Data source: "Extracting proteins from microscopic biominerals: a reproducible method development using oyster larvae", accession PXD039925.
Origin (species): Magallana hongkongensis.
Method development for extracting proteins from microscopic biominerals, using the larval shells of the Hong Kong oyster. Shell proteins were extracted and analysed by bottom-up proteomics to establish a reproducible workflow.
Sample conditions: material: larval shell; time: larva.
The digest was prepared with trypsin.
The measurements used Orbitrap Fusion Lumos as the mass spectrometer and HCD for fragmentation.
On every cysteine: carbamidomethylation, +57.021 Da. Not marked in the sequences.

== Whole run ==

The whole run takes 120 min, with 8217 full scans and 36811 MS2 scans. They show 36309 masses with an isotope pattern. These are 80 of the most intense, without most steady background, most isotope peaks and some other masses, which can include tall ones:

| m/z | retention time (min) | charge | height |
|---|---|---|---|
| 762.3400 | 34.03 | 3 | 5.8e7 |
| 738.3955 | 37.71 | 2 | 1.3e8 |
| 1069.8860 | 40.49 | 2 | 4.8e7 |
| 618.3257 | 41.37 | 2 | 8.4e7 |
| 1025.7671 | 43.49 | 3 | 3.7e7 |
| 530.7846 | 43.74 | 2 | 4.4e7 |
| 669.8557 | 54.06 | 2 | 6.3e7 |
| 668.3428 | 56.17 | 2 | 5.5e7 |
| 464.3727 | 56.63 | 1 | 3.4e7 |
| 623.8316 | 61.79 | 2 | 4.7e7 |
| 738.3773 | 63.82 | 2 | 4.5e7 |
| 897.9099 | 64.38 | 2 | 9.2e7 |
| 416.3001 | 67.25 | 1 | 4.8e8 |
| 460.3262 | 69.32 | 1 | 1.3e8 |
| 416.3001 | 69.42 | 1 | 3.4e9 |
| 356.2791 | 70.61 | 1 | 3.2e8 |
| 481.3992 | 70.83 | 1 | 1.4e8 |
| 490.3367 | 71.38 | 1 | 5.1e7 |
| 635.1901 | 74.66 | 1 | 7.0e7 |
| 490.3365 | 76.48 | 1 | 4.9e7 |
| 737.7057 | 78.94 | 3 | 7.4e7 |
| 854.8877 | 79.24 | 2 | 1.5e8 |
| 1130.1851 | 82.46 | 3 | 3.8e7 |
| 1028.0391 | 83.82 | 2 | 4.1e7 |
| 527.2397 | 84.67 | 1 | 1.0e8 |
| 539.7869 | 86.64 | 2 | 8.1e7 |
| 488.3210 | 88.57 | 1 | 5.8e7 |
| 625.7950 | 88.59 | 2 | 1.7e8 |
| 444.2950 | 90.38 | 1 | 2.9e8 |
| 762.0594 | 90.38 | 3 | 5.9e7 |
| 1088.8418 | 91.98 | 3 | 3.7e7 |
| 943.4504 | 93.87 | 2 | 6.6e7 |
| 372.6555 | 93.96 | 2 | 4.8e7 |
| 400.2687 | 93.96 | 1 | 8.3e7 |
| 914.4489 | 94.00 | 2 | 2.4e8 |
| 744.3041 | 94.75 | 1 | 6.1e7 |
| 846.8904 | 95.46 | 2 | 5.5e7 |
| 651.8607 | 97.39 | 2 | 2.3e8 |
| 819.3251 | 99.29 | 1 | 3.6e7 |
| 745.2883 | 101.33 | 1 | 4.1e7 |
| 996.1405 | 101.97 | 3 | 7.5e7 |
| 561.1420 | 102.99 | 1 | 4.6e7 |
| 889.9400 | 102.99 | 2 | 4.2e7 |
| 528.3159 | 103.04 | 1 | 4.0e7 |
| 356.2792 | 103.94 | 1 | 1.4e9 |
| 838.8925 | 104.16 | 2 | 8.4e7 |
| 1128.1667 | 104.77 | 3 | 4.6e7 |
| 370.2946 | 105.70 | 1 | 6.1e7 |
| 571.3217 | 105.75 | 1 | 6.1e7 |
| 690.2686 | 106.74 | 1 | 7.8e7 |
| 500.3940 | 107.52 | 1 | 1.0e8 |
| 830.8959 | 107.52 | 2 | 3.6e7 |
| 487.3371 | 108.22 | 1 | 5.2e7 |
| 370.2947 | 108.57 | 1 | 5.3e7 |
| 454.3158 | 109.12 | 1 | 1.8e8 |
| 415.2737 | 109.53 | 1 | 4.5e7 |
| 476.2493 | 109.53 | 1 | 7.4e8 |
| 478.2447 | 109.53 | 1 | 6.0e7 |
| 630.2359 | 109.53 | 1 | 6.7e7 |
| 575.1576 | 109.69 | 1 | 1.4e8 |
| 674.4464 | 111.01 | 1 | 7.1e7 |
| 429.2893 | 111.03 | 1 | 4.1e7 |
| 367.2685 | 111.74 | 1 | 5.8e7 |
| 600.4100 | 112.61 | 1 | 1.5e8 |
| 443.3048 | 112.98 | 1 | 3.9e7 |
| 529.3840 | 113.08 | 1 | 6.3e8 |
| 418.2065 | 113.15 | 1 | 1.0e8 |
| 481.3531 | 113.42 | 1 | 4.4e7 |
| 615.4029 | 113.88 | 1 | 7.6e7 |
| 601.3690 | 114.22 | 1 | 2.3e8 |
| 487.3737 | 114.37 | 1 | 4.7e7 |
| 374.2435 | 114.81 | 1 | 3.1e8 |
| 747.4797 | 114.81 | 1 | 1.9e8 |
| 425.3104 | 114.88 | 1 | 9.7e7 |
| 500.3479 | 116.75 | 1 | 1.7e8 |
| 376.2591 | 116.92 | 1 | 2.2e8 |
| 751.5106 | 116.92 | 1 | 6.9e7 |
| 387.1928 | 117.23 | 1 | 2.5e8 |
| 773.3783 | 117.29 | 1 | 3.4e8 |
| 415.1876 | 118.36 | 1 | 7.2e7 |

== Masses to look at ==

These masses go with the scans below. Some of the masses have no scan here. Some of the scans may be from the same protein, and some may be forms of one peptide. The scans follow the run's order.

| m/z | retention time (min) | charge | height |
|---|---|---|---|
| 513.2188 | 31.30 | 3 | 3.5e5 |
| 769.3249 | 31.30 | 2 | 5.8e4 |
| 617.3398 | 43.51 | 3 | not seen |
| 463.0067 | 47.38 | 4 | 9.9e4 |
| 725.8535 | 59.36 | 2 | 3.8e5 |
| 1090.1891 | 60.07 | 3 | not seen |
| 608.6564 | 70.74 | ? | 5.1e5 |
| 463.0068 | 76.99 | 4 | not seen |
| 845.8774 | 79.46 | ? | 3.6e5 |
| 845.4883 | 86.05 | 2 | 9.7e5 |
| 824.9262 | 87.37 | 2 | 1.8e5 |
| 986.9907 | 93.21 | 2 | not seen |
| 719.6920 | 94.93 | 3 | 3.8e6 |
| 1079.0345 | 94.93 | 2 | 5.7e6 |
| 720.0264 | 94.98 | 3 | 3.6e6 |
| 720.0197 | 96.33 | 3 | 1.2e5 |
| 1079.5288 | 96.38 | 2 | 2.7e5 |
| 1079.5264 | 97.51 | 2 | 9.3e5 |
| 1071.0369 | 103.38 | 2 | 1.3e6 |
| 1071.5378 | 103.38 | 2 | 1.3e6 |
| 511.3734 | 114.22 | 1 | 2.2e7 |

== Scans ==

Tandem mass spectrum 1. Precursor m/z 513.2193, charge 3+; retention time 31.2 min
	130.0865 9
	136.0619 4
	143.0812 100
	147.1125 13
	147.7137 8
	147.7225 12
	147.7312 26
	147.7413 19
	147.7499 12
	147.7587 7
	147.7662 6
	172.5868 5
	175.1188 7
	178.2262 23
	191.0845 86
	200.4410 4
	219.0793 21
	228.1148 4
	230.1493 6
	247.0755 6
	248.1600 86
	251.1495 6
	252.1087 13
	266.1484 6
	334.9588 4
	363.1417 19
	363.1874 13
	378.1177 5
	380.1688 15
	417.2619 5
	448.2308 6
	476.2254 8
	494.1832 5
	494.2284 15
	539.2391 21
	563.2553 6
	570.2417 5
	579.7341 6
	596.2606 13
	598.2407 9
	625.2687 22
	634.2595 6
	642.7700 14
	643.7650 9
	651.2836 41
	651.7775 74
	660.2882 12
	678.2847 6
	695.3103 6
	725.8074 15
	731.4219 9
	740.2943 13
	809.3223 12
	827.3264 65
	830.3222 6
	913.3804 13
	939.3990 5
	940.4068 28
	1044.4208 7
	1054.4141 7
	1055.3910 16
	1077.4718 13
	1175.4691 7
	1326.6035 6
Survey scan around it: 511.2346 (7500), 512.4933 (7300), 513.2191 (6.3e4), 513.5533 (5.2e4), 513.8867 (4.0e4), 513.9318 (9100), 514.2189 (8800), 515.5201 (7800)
Top candidate: SMQNHISDMMDTK
ID confidence: very strong
Could also be: none
Protein: Uncharacterized protein (A0A8W8MPE9, Magallana gigas)
Explained peaks: [(147.1125, "y1+"), (248.1600, "y2+"), (363.1874, "y3+"), (494.2284, "y4+"), (625.2687, "y5+"), (740.2943, "y6+"), (827.3264, "y7+"), (940.4068, "y8+"), (1077.4718, "y9+"), (539.2391, "y9++"), (596.2606, "y10++"), (660.2882, "y11++"), (725.8074, "y12++"), (219.0793, "b2+"), (598.2407, "b5+"), (913.3804, "b8+"), (1044.4208, "b9+"), (1175.4691, "b10+"), (130.0865, "y1-NH3+"), (230.1493, "y2-H2O+"), (809.3223, "y7-H2O+"), (651.2836, "y11-H2O++"), (651.7775, "y11-NH3++"), (191.0845, "a2+"), (570.2417, "a5+"), (247.0755, "internal DM"), (251.1495, "internal HI"), (252.1087, "internal NH"), (378.1177, "internal DMM"), (380.1688, "internal QNH")]

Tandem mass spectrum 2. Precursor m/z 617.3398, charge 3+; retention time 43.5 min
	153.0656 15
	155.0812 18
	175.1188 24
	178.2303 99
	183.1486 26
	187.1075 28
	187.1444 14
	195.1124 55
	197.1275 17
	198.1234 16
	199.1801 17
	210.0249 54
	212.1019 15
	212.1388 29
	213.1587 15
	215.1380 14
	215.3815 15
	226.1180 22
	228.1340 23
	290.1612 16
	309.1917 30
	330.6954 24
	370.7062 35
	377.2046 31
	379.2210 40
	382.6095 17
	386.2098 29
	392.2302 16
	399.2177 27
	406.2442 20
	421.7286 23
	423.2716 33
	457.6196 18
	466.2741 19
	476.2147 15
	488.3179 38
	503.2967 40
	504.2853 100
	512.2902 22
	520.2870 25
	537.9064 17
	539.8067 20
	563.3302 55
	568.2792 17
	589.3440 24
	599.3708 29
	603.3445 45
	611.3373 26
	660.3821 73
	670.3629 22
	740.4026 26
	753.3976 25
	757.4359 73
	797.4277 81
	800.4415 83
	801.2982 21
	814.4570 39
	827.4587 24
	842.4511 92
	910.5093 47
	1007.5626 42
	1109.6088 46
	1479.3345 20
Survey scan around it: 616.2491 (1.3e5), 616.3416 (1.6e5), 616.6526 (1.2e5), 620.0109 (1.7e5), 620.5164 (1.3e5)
Top candidate: YPRPGVTAPLGHDLLSR isolated at M+1
ID confidence: very strong
Could also be: none
Protein: Uncharacterized protein (A0A8W8MPE9, Magallana gigas)
Explained peaks: [(175.1188, "y1+"), (488.3179, "y4+"), (603.3445, "y5+"), (740.4026, "y6+"), (370.7062, "y6++"), (797.4277, "y7+"), (399.2177, "y7++"), (910.5093, "y8+"), (1007.5626, "y9+"), (504.2853, "y9++"), (539.8067, "y10++"), (670.3629, "b6+"), (386.2098, "b7++"), (842.4511, "b8+"), (421.7286, "b8++"), (1109.6088, "b11+"), (753.3976, "b7-H2O+"), (377.2046, "b7-H2O++"), (814.4570, "a8+"), (611.3373, "parent-NH3+++")]

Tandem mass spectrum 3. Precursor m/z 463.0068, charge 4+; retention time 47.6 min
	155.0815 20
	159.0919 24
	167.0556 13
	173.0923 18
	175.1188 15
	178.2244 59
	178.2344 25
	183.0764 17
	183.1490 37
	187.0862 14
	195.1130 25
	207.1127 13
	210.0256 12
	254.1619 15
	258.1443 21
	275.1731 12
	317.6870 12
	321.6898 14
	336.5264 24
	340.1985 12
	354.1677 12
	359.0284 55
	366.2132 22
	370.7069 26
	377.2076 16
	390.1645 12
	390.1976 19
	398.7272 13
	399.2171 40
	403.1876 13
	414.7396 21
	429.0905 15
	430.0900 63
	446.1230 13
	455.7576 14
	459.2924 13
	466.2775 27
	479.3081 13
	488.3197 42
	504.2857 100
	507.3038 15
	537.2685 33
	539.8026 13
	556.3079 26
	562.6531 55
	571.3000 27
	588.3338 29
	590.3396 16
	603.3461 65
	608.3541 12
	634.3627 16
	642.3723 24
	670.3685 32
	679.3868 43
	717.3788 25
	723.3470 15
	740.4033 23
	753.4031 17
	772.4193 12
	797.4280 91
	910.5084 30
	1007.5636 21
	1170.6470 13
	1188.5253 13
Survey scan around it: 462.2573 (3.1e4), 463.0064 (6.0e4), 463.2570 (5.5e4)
Top candidate: YPRPGVTAPLGHDLLSR
ID confidence: very strong
Could also be: none
Protein: Uncharacterized protein (A0A8W8MPE9, Magallana gigas)
Explained peaks: [(175.1188, "y1+"), (488.3197, "y4+"), (603.3461, "y5+"), (740.4033, "y6+"), (370.7069, "y6++"), (797.4280, "y7+"), (399.2171, "y7++"), (910.5084, "y8+"), (455.7576, "y8++"), (1007.5636, "y9+"), (504.2857, "y9++"), (336.5264, "y9+++"), (539.8026, "y10++"), (562.6531, "y16+++"), (571.3000, "b5+"), (670.3685, "b6+"), (753.4031, "b7-H2O+"), (377.2076, "b7-H2O++"), (642.3723, "a6+"), (155.0815, "internal PG"), (173.0923, "internal TA"), (254.1619, "internal PR"), (258.1443, "internal GVT"), (507.3038, "internal PRPGV"), (608.3541, "internal PRPGVT")]

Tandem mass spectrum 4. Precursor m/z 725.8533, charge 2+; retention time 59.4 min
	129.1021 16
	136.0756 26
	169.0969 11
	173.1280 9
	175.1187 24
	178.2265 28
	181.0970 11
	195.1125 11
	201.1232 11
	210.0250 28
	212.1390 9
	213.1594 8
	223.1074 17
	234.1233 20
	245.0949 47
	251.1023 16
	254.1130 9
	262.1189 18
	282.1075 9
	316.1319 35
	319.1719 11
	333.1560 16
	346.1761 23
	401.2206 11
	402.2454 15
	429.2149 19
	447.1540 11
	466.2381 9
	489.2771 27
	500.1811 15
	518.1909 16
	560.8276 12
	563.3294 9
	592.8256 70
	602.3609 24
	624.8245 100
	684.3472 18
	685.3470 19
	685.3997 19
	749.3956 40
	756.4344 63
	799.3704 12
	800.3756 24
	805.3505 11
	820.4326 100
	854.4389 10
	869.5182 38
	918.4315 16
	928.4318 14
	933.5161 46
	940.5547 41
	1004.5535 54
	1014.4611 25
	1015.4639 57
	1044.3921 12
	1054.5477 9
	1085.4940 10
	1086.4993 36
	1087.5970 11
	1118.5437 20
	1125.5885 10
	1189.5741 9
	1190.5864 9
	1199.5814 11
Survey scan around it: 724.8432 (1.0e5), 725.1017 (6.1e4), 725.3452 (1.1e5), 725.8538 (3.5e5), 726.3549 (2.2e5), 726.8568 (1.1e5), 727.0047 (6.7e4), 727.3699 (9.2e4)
Top candidate: NFASLLDSM(ox)SPPR
ID confidence: weak
Could also be: none
Protein: Uncharacterized protein (A0A8W8MPE9, Magallana gigas), if the peptide is right
Explained peaks: [(175.1187, "y1+"), (805.3505, "y7+"), (918.4315, "y8+"), (1118.5437, "y10+"), (1189.5741, "y11+"), (262.1189, "b2+"), (333.1560, "b3+"), (854.4389, "y8-CH4SO+"), (1054.5477, "y10-CH4SO+"), (1125.5885, "y11-CH4SO+"), (245.0949, "b2-NH3+"), (316.1319, "b3-NH3+"), (234.1233, "a2+"), (1190.5864, "y11+ 13C")]

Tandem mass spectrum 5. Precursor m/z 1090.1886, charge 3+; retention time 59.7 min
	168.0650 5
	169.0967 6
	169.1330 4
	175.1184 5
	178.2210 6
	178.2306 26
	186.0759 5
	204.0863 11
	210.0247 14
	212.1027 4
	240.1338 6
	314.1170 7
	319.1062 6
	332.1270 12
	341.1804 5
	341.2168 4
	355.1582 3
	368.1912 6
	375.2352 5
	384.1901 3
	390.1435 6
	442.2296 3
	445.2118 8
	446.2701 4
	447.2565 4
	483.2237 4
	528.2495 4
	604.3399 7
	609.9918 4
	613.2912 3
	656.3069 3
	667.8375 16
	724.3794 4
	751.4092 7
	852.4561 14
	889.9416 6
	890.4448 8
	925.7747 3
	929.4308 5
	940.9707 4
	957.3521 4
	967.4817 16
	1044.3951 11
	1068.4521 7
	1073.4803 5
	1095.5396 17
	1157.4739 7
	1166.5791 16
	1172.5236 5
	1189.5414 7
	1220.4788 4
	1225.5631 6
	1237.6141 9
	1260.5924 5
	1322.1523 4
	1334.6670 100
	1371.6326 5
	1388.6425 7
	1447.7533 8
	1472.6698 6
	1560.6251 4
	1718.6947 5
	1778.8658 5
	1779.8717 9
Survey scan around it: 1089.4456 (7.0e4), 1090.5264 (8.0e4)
Top candidate: TTKTSGGGQTN(deam)QVQAPSMMPAVQDTFSAASLR
ID confidence: weak
Could also be: TTKTSGGGQTNQVQ(deam)APSMMPAVQDTFSAASLR - very weak; TTKTSGGGQTNQ(deam)VQAPSMMPAVQDTFSAASLR - very weak; TTKTSGGGQ(deam)TNQVQAPSMMPAVQDTFSAASLR - very weak
Protein: Uncharacterized protein (A0A8W8MPE9, Magallana gigas)
Explained peaks (best match): [(175.1184, "y1+"), (375.2352, "y3+"), (446.2701, "y4+"), (604.3399, "y6+"), (751.4092, "y7+"), (852.4561, "y8+"), (967.4817, "y9+"), (1095.5396, "y10+")]

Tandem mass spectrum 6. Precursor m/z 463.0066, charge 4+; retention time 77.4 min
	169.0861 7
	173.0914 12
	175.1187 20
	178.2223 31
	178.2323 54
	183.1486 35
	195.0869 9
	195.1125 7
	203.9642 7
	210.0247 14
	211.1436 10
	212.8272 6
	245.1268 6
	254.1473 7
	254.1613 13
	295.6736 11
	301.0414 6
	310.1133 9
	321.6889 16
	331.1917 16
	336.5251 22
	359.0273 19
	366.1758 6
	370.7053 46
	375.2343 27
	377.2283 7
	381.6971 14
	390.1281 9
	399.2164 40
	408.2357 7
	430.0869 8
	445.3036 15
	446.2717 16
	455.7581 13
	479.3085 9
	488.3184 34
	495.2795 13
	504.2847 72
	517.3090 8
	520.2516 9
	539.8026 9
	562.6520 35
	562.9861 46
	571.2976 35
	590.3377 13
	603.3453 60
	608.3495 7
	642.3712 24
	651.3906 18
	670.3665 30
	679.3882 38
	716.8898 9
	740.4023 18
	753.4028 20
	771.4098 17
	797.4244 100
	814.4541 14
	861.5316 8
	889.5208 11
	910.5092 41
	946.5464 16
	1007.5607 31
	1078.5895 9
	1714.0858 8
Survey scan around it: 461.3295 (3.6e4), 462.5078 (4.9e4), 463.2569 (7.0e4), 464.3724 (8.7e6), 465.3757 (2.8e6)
Same precursor as scan 3, but 30 min later. Recurring here: scan 3's y7++, y8+, y8++, y9+, y9++, y9+++, y10++ and y16+++.
Top candidate: YPRPGVTAPLGHDLLSR
ID confidence: very strong
Could also be: none
Protein: Uncharacterized protein (A0A8W8MPE9, Magallana gigas)
Explained peaks: [(175.1187, "y1+"), (375.2343, "y3+"), (488.3184, "y4+"), (603.3453, "y5+"), (740.4023, "y6+"), (370.7053, "y6++"), (797.4244, "y7+"), (399.2164, "y7++"), (910.5092, "y8+"), (455.7581, "y8++"), (1007.5607, "y9+"), (504.2847, "y9++"), (336.5251, "y9+++"), (1078.5895, "y10+"), (539.8026, "y10++"), (562.6520, "y16+++"), (571.2976, "b5+"), (670.3665, "b6+"), (771.4098, "b7+"), (245.1268, "y2-NH3+"), (495.2795, "y9-H2O++"), (753.4028, "b7-H2O+"), (642.3712, "a6+"), (173.0914, "internal TA"), (183.1486, "internal PL-CO"), (195.0869, "internal GH"), (211.1436, "internal PL"), (254.1473, "internal PGV"), (254.1613, "internal PR"), (310.1133, "internal GHD"), (366.1758, "internal HDL"), (408.2357, "internal PRPG"), (520.2516, "internal PLGHD"), (608.3495, "internal PRPGVT"), (562.9861, "y16+++ 13C")]

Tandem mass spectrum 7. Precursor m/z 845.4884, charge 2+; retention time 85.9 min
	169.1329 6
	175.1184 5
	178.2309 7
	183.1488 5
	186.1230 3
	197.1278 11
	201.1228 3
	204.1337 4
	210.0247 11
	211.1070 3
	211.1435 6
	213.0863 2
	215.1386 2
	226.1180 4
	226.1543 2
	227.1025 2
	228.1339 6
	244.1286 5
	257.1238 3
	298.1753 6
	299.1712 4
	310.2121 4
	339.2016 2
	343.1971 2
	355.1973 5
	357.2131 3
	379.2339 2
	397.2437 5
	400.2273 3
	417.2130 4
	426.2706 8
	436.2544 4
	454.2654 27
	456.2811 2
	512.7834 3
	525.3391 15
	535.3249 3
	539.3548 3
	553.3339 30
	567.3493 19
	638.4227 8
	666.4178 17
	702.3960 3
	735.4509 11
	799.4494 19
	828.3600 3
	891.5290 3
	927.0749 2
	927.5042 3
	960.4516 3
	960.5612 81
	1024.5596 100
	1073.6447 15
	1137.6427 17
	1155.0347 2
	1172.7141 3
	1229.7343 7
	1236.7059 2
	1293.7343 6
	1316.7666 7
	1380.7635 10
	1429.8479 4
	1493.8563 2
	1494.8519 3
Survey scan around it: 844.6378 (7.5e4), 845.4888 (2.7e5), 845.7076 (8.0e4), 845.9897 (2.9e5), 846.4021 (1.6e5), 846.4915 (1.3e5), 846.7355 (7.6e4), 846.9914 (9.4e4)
Top candidate: VPLSGVIPQPPGM(ox)ILR
ID confidence: very strong
Could also be: none
Protein: Uncharacterized protein (A0A8W8MAS2, Magallana gigas)
Explained peaks: [(175.1184, "y1+"), (702.3960, "y6+"), (799.4494, "y7+"), (927.5042, "y8+"), (1024.5596, "y9+"), (512.7834, "y9++"), (1137.6427, "y10+"), (1236.7059, "y11+"), (1293.7343, "y12+"), (1380.7635, "y13+"), (1493.8563, "y14+"), (197.1278, "b2+"), (310.2121, "b3+"), (397.2437, "b4+"), (454.2654, "b5+"), (553.3339, "b6+"), (666.4178, "b7+"), (891.5290, "b9+"), (735.4509, "y7-CH4SO+"), (960.5612, "y9-CH4SO+"), (1073.6447, "y10-CH4SO+"), (1172.7141, "y11-CH4SO+"), (1229.7343, "y12-CH4SO+"), (1316.7666, "y13-CH4SO+"), (1429.8479, "y14-CH4SO+"), (379.2339, "b4-H2O+"), (436.2544, "b5-H2O+"), (535.3249, "b6-H2O+"), (169.1329, "a2+"), (426.2706, "a5+"), (525.3391, "a6+"), (638.4227, "a7+"), (183.1488, "internal PL-CO"), (201.1228, "internal LS"), (211.1435, "internal PL"), (226.1180, "internal PQ"), (244.1286, "internal SGV"), (298.1753, "internal PLS"), (339.2016, "internal IPQ"), (355.1973, "internal PLSG"), (357.2131, "internal LSGV"), (567.3493, "internal PLSGVI"), (1494.8519, "y14+ 13C")]

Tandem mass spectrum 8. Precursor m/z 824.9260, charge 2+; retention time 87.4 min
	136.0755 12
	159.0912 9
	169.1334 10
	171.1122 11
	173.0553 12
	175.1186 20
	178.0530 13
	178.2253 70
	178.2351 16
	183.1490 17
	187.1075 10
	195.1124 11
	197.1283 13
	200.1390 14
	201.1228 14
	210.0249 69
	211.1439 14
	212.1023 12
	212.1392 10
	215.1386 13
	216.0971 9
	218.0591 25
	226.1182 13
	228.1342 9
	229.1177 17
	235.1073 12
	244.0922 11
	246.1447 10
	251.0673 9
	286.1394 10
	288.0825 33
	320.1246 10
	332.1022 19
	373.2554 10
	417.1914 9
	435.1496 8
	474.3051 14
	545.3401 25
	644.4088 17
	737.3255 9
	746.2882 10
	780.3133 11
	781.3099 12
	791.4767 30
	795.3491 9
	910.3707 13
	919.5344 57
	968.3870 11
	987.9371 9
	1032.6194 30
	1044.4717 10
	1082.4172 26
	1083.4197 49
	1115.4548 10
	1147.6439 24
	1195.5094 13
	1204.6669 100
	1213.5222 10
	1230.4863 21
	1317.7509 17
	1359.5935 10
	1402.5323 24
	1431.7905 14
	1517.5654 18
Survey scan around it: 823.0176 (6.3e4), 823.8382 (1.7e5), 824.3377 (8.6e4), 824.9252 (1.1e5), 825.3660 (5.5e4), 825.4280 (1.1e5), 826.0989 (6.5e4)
Top candidate: GCNLGDIQFVATVVR
ID confidence: very strong
Could also be: none
Protein: Putative ferric-chelate reductase 1 (CGI_10014987, K1PXK1, Magallana gigas)
Explained peaks: [(175.1186, "y1+"), (373.2554, "y3+"), (474.3051, "y4+"), (545.3401, "y5+"), (644.4088, "y6+"), (791.4767, "y7+"), (919.5344, "y8+"), (1032.6194, "y9+"), (1147.6439, "y10+"), (1204.6669, "y11+"), (1317.7509, "y12+"), (1431.7905, "y13+"), (218.0591, "b2+"), (332.1022, "b3+"), (286.1394, "internal LGD")]

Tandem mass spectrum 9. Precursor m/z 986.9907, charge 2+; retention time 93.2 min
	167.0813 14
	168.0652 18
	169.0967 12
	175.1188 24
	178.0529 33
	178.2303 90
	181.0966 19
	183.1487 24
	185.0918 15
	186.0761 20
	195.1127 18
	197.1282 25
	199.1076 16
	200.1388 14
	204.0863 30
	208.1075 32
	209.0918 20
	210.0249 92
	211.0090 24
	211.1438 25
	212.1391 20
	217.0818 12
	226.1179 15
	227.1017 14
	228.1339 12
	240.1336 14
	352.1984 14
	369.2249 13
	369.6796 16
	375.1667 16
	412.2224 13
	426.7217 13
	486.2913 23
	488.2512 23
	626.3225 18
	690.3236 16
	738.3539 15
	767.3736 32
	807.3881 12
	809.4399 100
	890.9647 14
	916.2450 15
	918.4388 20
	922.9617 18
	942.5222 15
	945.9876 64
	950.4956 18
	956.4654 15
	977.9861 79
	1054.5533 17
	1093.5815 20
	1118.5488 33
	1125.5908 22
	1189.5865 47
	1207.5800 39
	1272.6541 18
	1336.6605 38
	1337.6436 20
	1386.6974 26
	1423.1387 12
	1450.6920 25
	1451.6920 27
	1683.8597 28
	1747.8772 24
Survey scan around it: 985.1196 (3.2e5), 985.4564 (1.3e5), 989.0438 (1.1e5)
Top candidate: QPPSLNFASLLDSM(ox)SPPR
ID confidence: very strong
Could also be: none
Protein: Uncharacterized protein (A0A8W8MPE9, Magallana gigas)
Explained peaks: [(175.1188, "y1+"), (369.2249, "y3+"), (690.3236, "y6+"), (918.4388, "y8+"), (1118.5488, "y10+"), (1189.5865, "y11+"), (1336.6605, "y12+"), (1450.6920, "y13+"), (1747.8772, "y16+"), (922.9617, "y17++"), (226.1179, "b2+"), (352.1984, "y3-NH3+"), (626.3225, "y6-CH4SO+"), (1054.5533, "y10-CH4SO+"), (1125.5908, "y11-CH4SO+"), (1272.6541, "y12-CH4SO+"), (1386.6974, "y13-CH4SO+"), (1683.8597, "y16-CH4SO+"), (890.9647, "y17-CH4SO++"), (208.1075, "b2-H2O+"), (209.0918, "b2-NH3+"), (767.3736, "b7-NH3+"), (977.9861, "parent-H2O++"), (1451.6920, "y13+ 13C")]

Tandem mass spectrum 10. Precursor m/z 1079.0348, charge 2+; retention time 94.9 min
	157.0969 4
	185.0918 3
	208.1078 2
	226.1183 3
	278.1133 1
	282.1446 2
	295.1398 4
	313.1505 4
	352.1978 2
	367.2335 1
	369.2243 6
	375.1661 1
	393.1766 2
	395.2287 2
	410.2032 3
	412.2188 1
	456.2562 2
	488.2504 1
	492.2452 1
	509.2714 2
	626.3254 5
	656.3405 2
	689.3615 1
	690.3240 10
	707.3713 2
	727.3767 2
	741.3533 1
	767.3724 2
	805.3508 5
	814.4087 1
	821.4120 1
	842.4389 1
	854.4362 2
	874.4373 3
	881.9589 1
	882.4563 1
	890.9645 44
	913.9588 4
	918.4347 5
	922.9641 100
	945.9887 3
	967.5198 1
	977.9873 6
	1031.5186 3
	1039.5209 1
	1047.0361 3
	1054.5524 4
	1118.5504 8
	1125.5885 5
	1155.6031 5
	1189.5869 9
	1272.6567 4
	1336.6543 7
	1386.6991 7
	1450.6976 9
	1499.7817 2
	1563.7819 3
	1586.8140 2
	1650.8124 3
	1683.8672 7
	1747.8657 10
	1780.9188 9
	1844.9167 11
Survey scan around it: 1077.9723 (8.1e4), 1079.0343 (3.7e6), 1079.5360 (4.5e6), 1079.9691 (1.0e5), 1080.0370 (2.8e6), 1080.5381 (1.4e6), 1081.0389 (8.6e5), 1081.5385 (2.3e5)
Compared with scan 9, the neutral mass is about 184.09 Da heavier. Shared peaks include that scan's y6+, y8+, y10+, y11+, y12+, y13+, y16+ and y17++. Moved by the same mass: scan 9's b2+ to 410.2032 (b4+ here).
Top candidate: SPQPPSLNFASLLDSM(ox)SPPR
ID confidence: very strong
Could also be: none
Protein: Uncharacterized protein (A0A8W8MPE9, Magallana gigas)
Explained peaks: [(369.2243, "y3+"), (456.2562, "y4+"), (690.3240, "y6+"), (805.3508, "y7+"), (918.4347, "y8+"), (1031.5186, "y9+"), (1118.5504, "y10+"), (1189.5869, "y11+"), (1336.6543, "y12+"), (1450.6976, "y13+"), (1563.7819, "y14+"), (1650.8124, "y15+"), (1747.8657, "y16+"), (874.4373, "y16++"), (1844.9167, "y17+"), (922.9641, "y17++"), (185.0918, "b2+"), (313.1505, "b3+"), (410.2032, "b4+"), (707.3713, "b7+"), (821.4120, "b8+"), (1039.5209, "b10+"), (352.1978, "y3-NH3+"), (626.3254, "y6-CH4SO+"), (741.3533, "y7-CH4SO+"), (854.4362, "y8-CH4SO+"), (967.5198, "y9-CH4SO+"), (1054.5524, "y10-CH4SO+"), (1125.5885, "y11-CH4SO+"), (1272.6567, "y12-CH4SO+"), (1386.6991, "y13-CH4SO+"), (1499.7817, "y14-CH4SO+"), (1586.8140, "y15-CH4SO+"), (1683.8672, "y16-CH4SO+"), (842.4389, "y16-CH4SO++"), (1780.9188, "y17-CH4SO+"), (890.9645, "y17-CH4SO++"), (913.9588, "y17-H2O++"), (977.9873, "y18-H2O++"), (295.1398, "b3-H2O+"), (393.1766, "b4-NH3+"), (689.3615, "b7-H2O+"), (157.0969, "a2+"), (1047.0361, "parent-CH4SO++"), (226.1183, "internal PQ"), (282.1446, "internal PPS"), (395.2287, "internal PPSL"), (412.2188, "internal PSLN"), (509.2714, "internal PPSLN"), (656.3405, "internal PPSLNF")]

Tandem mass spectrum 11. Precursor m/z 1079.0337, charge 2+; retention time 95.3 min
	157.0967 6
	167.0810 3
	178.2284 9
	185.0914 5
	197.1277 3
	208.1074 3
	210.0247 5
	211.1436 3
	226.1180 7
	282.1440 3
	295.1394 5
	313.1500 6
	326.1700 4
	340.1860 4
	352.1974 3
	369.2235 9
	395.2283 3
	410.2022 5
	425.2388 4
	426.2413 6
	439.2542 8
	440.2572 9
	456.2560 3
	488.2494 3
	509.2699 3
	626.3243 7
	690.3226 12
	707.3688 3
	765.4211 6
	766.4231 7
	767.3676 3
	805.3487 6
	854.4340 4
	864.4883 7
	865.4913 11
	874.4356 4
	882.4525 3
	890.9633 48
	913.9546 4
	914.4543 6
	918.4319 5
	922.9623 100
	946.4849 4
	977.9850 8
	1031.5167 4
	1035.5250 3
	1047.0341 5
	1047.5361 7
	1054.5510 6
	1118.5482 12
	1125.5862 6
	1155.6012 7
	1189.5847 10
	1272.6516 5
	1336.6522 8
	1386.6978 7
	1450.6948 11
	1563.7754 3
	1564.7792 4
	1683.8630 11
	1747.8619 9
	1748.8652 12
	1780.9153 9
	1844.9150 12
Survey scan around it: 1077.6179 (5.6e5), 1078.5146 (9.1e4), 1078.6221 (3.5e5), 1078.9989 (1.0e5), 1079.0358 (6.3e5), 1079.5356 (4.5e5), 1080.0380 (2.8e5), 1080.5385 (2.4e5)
The same precursor as scan 10 and at about the same time. The peaks in common include scan 10's y11+, y12+, y13+, y14+, y16+, y16++, y17+ and y17++.
Top candidate: SPQPPSLNFASLLDSM(ox)SPPR
ID confidence: very strong
Could also be: none
Protein: Uncharacterized protein (A0A8W8MPE9, Magallana gigas)
Explained peaks: [(369.2235, "y3+"), (456.2560, "y4+"), (690.3226, "y6+"), (805.3487, "y7+"), (918.4319, "y8+"), (1031.5167, "y9+"), (1118.5482, "y10+"), (1189.5847, "y11+"), (1336.6522, "y12+"), (1450.6948, "y13+"), (1563.7754, "y14+"), (1747.8619, "y16+"), (874.4356, "y16++"), (1844.9150, "y17+"), (922.9623, "y17++"), (1035.5250, "y19++"), (185.0914, "b2+"), (313.1500, "b3+"), (410.2022, "b4+"), (707.3688, "b7+"), (352.1974, "y3-NH3+"), (626.3243, "y6-CH4SO+"), (854.4340, "y8-CH4SO+"), (1054.5510, "y10-CH4SO+"), (1125.5862, "y11-CH4SO+"), (1272.6516, "y12-CH4SO+"), (1386.6978, "y13-CH4SO+"), (1683.8630, "y16-CH4SO+"), (1780.9153, "y17-CH4SO+"), (890.9633, "y17-CH4SO++"), (913.9546, "y17-H2O++"), (914.4543, "y17-NH3++"), (977.9850, "y18-H2O++"), (167.0810, "b2-H2O+"), (295.1394, "b3-H2O+"), (157.0967, "a2+"), (1047.0341, "parent-CH4SO++"), (226.1180, "internal PQ"), (282.1440, "internal PPS"), (395.2283, "internal PPSL"), (509.2699, "internal PPSLN"), (1047.5361, "parent-CH4SO++ 13C"), (1564.7792, "y14+ 13C"), (1748.8652, "y16+ 13C")]

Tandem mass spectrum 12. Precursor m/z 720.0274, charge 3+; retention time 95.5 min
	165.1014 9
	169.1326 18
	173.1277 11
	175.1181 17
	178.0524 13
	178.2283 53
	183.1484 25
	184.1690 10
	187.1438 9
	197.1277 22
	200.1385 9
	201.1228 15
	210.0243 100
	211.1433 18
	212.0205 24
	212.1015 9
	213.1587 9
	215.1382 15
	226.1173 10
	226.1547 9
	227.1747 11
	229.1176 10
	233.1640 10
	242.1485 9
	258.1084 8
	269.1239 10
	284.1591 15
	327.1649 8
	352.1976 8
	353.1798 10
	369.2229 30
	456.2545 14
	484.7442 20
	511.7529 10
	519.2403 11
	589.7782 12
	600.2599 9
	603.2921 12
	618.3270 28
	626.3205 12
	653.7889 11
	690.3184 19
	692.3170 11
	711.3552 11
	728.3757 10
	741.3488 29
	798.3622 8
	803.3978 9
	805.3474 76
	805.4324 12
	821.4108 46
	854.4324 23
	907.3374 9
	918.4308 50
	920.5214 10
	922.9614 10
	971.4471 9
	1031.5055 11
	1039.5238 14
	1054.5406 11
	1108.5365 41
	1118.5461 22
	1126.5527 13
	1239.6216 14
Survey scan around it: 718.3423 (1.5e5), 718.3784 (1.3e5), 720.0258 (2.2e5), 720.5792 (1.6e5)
Top candidate: SPQPPSLNFASLLDSM(ox)SPPR isolated at M+1
ID confidence: very strong
Could also be: none
Protein: Uncharacterized protein (A0A8W8MPE9, Magallana gigas)
Explained peaks: [(175.1181, "y1+"), (369.2229, "y3+"), (456.2545, "y4+"), (603.2921, "y5+"), (690.3184, "y6+"), (805.3474, "y7+"), (918.4308, "y8+"), (1031.5055, "y9+"), (1118.5461, "y10+"), (922.9614, "y17++"), (821.4108, "b8+"), (1039.5238, "b10+"), (1126.5527, "b11+"), (1239.6216, "b12+"), (352.1976, "y3-NH3+"), (626.3205, "y6-CH4SO+"), (741.3488, "y7-CH4SO+"), (854.4324, "y8-CH4SO+"), (803.3978, "b8-H2O+"), (1108.5365, "b11-H2O+")]

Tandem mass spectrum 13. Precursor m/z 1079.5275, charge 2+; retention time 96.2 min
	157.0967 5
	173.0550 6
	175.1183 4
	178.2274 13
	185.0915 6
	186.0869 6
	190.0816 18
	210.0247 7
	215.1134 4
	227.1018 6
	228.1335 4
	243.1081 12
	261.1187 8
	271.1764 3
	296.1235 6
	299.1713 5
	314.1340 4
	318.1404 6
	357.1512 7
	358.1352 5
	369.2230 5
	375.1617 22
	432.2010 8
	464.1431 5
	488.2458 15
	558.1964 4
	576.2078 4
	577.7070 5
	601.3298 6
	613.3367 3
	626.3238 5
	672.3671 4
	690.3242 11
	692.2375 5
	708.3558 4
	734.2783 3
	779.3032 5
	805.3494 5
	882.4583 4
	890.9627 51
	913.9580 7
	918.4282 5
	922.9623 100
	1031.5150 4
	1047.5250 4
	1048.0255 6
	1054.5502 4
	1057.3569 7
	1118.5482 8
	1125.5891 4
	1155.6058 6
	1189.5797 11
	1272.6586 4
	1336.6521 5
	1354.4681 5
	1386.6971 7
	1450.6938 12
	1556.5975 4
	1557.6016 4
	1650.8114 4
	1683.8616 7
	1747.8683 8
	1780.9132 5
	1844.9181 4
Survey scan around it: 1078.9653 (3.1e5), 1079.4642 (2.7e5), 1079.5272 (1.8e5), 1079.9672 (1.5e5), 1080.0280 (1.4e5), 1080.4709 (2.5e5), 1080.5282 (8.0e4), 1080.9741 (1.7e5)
Compared with scan 10, the neutral mass is about 0.99 Da heavier. The peaks in common include that scan's y10+, y11+, y12+, y13+, y15+, y16+, y17+ and y17++. Shifted by that mass: that scan's b3+ to 314.1340, b7+ to 708.3558.
Top candidate: SPQ(deam)PPSLNFASLLDSM(ox)SPPR
ID confidence: very strong
Could also be: none
Protein: Uncharacterized protein (A0A8W8MPE9, Magallana gigas)
Explained peaks: [(175.1183, "y1+"), (369.2230, "y3+"), (690.3242, "y6+"), (805.3494, "y7+"), (918.4282, "y8+"), (1031.5150, "y9+"), (1118.5482, "y10+"), (1189.5797, "y11+"), (1336.6521, "y12+"), (1450.6938, "y13+"), (1650.8114, "y15+"), (1747.8683, "y16+"), (1844.9181, "y17+"), (922.9623, "y17++"), (185.0915, "b2+"), (314.1340, "b3+"), (708.3558, "b7+"), (626.3238, "y6-CH4SO+"), (1054.5502, "y10-CH4SO+"), (1125.5891, "y11-CH4SO+"), (1272.6586, "y12-CH4SO+"), (1386.6971, "y13-CH4SO+"), (1683.8616, "y16-CH4SO+"), (1780.9132, "y17-CH4SO+"), (890.9627, "y17-CH4SO++"), (913.9580, "y17-H2O++"), (296.1235, "b3-H2O+"), (157.0967, "a2+"), (1047.5250, "parent-CH4SO++"), (1048.0255, "parent-CH4SO++ 13C")]

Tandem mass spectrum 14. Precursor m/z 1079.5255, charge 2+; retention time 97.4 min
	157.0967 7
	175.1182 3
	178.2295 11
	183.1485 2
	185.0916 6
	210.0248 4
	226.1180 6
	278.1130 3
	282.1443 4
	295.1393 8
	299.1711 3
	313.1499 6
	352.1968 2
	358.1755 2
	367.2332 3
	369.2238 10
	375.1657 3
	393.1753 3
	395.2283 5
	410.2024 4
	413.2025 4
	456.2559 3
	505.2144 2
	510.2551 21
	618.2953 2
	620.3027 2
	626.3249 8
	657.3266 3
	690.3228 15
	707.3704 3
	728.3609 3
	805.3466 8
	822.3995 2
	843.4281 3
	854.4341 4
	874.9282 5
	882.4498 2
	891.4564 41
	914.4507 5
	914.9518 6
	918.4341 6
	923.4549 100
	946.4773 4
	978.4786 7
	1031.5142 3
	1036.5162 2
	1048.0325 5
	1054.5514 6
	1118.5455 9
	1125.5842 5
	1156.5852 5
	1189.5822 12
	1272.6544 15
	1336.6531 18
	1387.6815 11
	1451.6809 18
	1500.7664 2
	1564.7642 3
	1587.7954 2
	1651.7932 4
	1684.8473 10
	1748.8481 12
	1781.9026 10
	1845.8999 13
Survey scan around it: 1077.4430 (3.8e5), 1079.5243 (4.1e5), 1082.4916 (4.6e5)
The same precursor as scan 13. A modification may sit on another residue here, which would move the fragments between the two sites. The peaks in common include scan 13's y3+, y6+, y7+, y8+, y9+, y10+, y11+ and y12+.
Top candidate: SPQPPSLN(deam)FASLLDSM(ox)SPPR
ID confidence: very strong
Could also be: none
Protein: Uncharacterized protein (A0A8W8MPE9, Magallana gigas)
Explained peaks: [(175.1182, "y1+"), (369.2238, "y3+"), (456.2559, "y4+"), (690.3228, "y6+"), (805.3466, "y7+"), (918.4341, "y8+"), (1031.5142, "y9+"), (1118.5455, "y10+"), (1189.5822, "y11+"), (1336.6531, "y12+"), (1451.6809, "y13+"), (1564.7642, "y14+"), (1651.7932, "y15+"), (1748.8481, "y16+"), (874.9282, "y16++"), (1845.8999, "y17+"), (923.4549, "y17++"), (185.0916, "b2+"), (313.1499, "b3+"), (410.2024, "b4+"), (707.3704, "b7+"), (822.3995, "b8+"), (352.1968, "y3-NH3+"), (626.3249, "y6-CH4SO+"), (854.4341, "y8-CH4SO+"), (1054.5514, "y10-CH4SO+"), (1125.5842, "y11-CH4SO+"), (1272.6544, "y12-CH4SO+"), (1387.6815, "y13-CH4SO+"), (1500.7664, "y14-CH4SO+"), (1587.7954, "y15-CH4SO+"), (1684.8473, "y16-CH4SO+"), (1781.9026, "y17-CH4SO+"), (891.4564, "y17-CH4SO++"), (914.4507, "y17-H2O++"), (978.4786, "y18-H2O++"), (295.1393, "b3-H2O+"), (393.1753, "b4-NH3+"), (157.0967, "a2+"), (226.1180, "internal PQ"), (282.1443, "internal PPS"), (395.2283, "internal PPSL"), (413.2025, "internal PSLN(deam)"), (510.2551, "internal PPSLN(deam)"), (657.3266, "internal PPSLN(deam)F"), (914.9518, "y17-H2O++ 13C")]

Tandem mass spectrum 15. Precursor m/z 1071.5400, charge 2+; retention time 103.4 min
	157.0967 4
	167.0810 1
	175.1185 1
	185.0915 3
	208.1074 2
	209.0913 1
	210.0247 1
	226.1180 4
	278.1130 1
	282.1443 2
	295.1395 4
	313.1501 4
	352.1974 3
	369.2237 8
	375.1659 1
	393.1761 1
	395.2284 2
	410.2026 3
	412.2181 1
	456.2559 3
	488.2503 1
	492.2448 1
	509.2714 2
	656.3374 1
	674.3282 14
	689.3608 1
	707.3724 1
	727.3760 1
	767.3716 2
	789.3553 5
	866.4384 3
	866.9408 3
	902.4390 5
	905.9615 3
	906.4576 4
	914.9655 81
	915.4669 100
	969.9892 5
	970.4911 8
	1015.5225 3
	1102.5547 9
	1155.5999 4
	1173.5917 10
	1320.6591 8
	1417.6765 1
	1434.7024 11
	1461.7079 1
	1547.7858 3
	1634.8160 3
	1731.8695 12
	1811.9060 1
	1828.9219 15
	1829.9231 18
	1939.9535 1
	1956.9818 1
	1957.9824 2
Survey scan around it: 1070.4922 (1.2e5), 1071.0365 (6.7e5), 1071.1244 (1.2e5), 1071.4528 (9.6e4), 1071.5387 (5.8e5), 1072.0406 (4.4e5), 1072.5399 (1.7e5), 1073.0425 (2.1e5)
Top candidate: SPQPPSLNFASLLDSMSPPR isolated at M+1
ID confidence: very strong
Could also be: none
Protein: Uncharacterized protein (A0A8W8MPE9, Magallana gigas)
Explained peaks: [(175.1185, "y1+"), (369.2237, "y3+"), (456.2559, "y4+"), (674.3282, "y6+"), (789.3553, "y7+"), (902.4390, "y8+"), (1015.5225, "y9+"), (1102.5547, "y10+"), (1173.5917, "y11+"), (1320.6591, "y12+"), (1434.7024, "y13+"), (1547.7858, "y14+"), (1634.8160, "y15+"), (1731.8695, "y16+"), (866.4384, "y16++"), (1828.9219, "y17+"), (914.9655, "y17++"), (1956.9818, "y18+"), (185.0915, "b2+"), (313.1501, "b3+"), (410.2026, "b4+"), (707.3724, "b7+"), (352.1974, "y3-NH3+"), (1417.6765, "y13-NH3+"), (1811.9060, "y17-NH3+"), (905.9615, "y17-H2O++"), (906.4576, "y17-NH3++"), (1939.9535, "y18-NH3+"), (969.9892, "y18-H2O++"), (167.0810, "b2-H2O+"), (295.1395, "b3-H2O+"), (393.1761, "b4-NH3+"), (689.3608, "b7-H2O+"), (157.0967, "a2+"), (226.1180, "internal PQ"), (282.1443, "internal PPS"), (395.2284, "internal PPSL"), (412.2181, "internal PSLN"), (509.2714, "internal PPSLN"), (656.3374, "internal PPSLNF"), (866.9408, "y16++ 13C"), (915.4669, "y17++ 13C"), (970.4911, "y18-H2O++ 13C"), (1829.9231, "y17+ 13C"), (1957.9824, "y18+ 13C")]

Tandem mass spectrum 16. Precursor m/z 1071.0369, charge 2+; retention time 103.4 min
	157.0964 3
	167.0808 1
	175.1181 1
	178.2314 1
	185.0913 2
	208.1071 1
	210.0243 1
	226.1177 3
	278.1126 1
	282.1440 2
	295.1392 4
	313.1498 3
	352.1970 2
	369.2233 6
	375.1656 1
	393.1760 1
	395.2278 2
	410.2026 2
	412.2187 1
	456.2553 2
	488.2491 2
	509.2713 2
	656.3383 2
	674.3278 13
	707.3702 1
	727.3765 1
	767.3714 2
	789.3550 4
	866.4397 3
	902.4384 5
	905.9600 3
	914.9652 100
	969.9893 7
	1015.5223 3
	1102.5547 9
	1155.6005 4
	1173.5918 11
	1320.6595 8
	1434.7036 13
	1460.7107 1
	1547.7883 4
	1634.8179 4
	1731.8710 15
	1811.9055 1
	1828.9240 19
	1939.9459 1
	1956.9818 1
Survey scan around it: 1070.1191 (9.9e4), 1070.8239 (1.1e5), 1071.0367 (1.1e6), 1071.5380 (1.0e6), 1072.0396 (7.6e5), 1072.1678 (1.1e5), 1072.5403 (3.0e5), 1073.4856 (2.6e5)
Relative to scan 11, this peptide measures about 15.99 Da lighter. Shared peaks include scan 11's b2+, b3+, b4+, b7+, y3+ and y4+. Shifted by that mass: that scan's y6+ to 674.3278, y7+ to 789.3550, y8+ to 902.4384, y9+ to 1015.5223, y10+ to 1102.5547.
Top candidate: SPQPPSLNFASLLDSMSPPR
ID confidence: very strong
Could also be: none
Protein: Uncharacterized protein (A0A8W8MPE9, Magallana gigas)
Explained peaks: [(175.1181, "y1+"), (369.2233, "y3+"), (456.2553, "y4+"), (674.3278, "y6+"), (789.3550, "y7+"), (902.4384, "y8+"), (1015.5223, "y9+"), (1102.5547, "y10+"), (1173.5918, "y11+"), (1320.6595, "y12+"), (1434.7036, "y13+"), (1547.7883, "y14+"), (1634.8179, "y15+"), (1731.8710, "y16+"), (866.4397, "y16++"), (1828.9240, "y17+"), (914.9652, "y17++"), (1956.9818, "y18+"), (185.0913, "b2+"), (313.1498, "b3+"), (410.2026, "b4+"), (707.3702, "b7+"), (352.1970, "y3-NH3+"), (1811.9055, "y17-NH3+"), (905.9600, "y17-H2O++"), (1939.9459, "y18-NH3+"), (969.9893, "y18-H2O++"), (167.0808, "b2-H2O+"), (295.1392, "b3-H2O+"), (393.1760, "b4-NH3+"), (157.0964, "a2+"), (226.1177, "internal PQ"), (282.1440, "internal PPS"), (395.2278, "internal PPSL"), (412.2187, "internal PSLN"), (509.2713, "internal PPSLN"), (656.3383, "internal PPSLNF")]

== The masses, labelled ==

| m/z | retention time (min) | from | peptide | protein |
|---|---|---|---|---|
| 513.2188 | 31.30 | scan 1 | SMQNHISDMMDTK | Uncharacterized protein (A0A8W8MPE9) |
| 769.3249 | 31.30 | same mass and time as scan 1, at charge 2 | SMQNHISDMMDTK | Uncharacterized protein (A0A8W8MPE9) |
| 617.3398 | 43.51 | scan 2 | YPRPGVTAPLGHDLLSR isolated at M+1 | Uncharacterized protein (A0A8W8MPE9) |
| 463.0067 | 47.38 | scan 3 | YPRPGVTAPLGHDLLSR | Uncharacterized protein (A0A8W8MPE9) |
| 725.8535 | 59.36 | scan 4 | NFASLLDSM(ox)SPPR (only a guess) | Uncharacterized protein (A0A8W8MPE9), if the peptide is right |
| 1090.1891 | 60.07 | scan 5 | TTKTSGGGQTN(deam)QVQAPSMMPAVQDTFSAASLR (uncertain) | Uncharacterized protein (A0A8W8MPE9) |
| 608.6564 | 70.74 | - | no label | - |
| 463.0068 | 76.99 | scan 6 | YPRPGVTAPLGHDLLSR | Uncharacterized protein (A0A8W8MPE9) |
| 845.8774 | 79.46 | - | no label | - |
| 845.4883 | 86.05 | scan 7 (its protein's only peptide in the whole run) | VPLSGVIPQPPGM(ox)ILR | Uncharacterized protein (A0A8W8MAS2) (rests on one peptide) |
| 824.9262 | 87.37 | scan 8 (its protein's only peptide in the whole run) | GCNLGDIQFVATVVR | Putative ferric-chelate reductase 1 (K1PXK1) (rests on one peptide) |
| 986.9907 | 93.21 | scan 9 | QPPSLNFASLLDSM(ox)SPPR | Uncharacterized protein (A0A8W8MPE9) |
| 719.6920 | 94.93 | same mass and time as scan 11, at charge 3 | SPQPPSLNFASLLDSM(ox)SPPR | Uncharacterized protein (A0A8W8MPE9) |
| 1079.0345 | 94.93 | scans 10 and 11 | SPQPPSLNFASLLDSM(ox)SPPR | Uncharacterized protein (A0A8W8MPE9) |
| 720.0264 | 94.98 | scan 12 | SPQPPSLNFASLLDSM(ox)SPPR isolated at M+1 | Uncharacterized protein (A0A8W8MPE9) |
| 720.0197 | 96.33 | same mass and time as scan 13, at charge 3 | SPQ(deam)PPSLNFASLLDSM(ox)SPPR | Uncharacterized protein (A0A8W8MPE9) |
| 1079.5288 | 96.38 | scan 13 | SPQ(deam)PPSLNFASLLDSM(ox)SPPR | Uncharacterized protein (A0A8W8MPE9) |
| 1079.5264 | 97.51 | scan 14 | SPQPPSLN(deam)FASLLDSM(ox)SPPR | Uncharacterized protein (A0A8W8MPE9) |
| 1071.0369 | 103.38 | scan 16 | SPQPPSLNFASLLDSMSPPR | Uncharacterized protein (A0A8W8MPE9) |
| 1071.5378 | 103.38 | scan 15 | SPQPPSLNFASLLDSMSPPR isolated at M+1 | Uncharacterized protein (A0A8W8MPE9) |
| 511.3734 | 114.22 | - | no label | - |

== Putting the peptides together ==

- Scans 1, 2, 3, 5, 6, 9, 10, 11, 12, 13, 14, 15 and 16: 5 peptides of Uncharacterized protein (A0A8W8MPE9, Magallana gigas). These scans cover residues 24-40, 120-139, 216-247 and 320-332 of its 438 residues. Scan 4 may belong here too.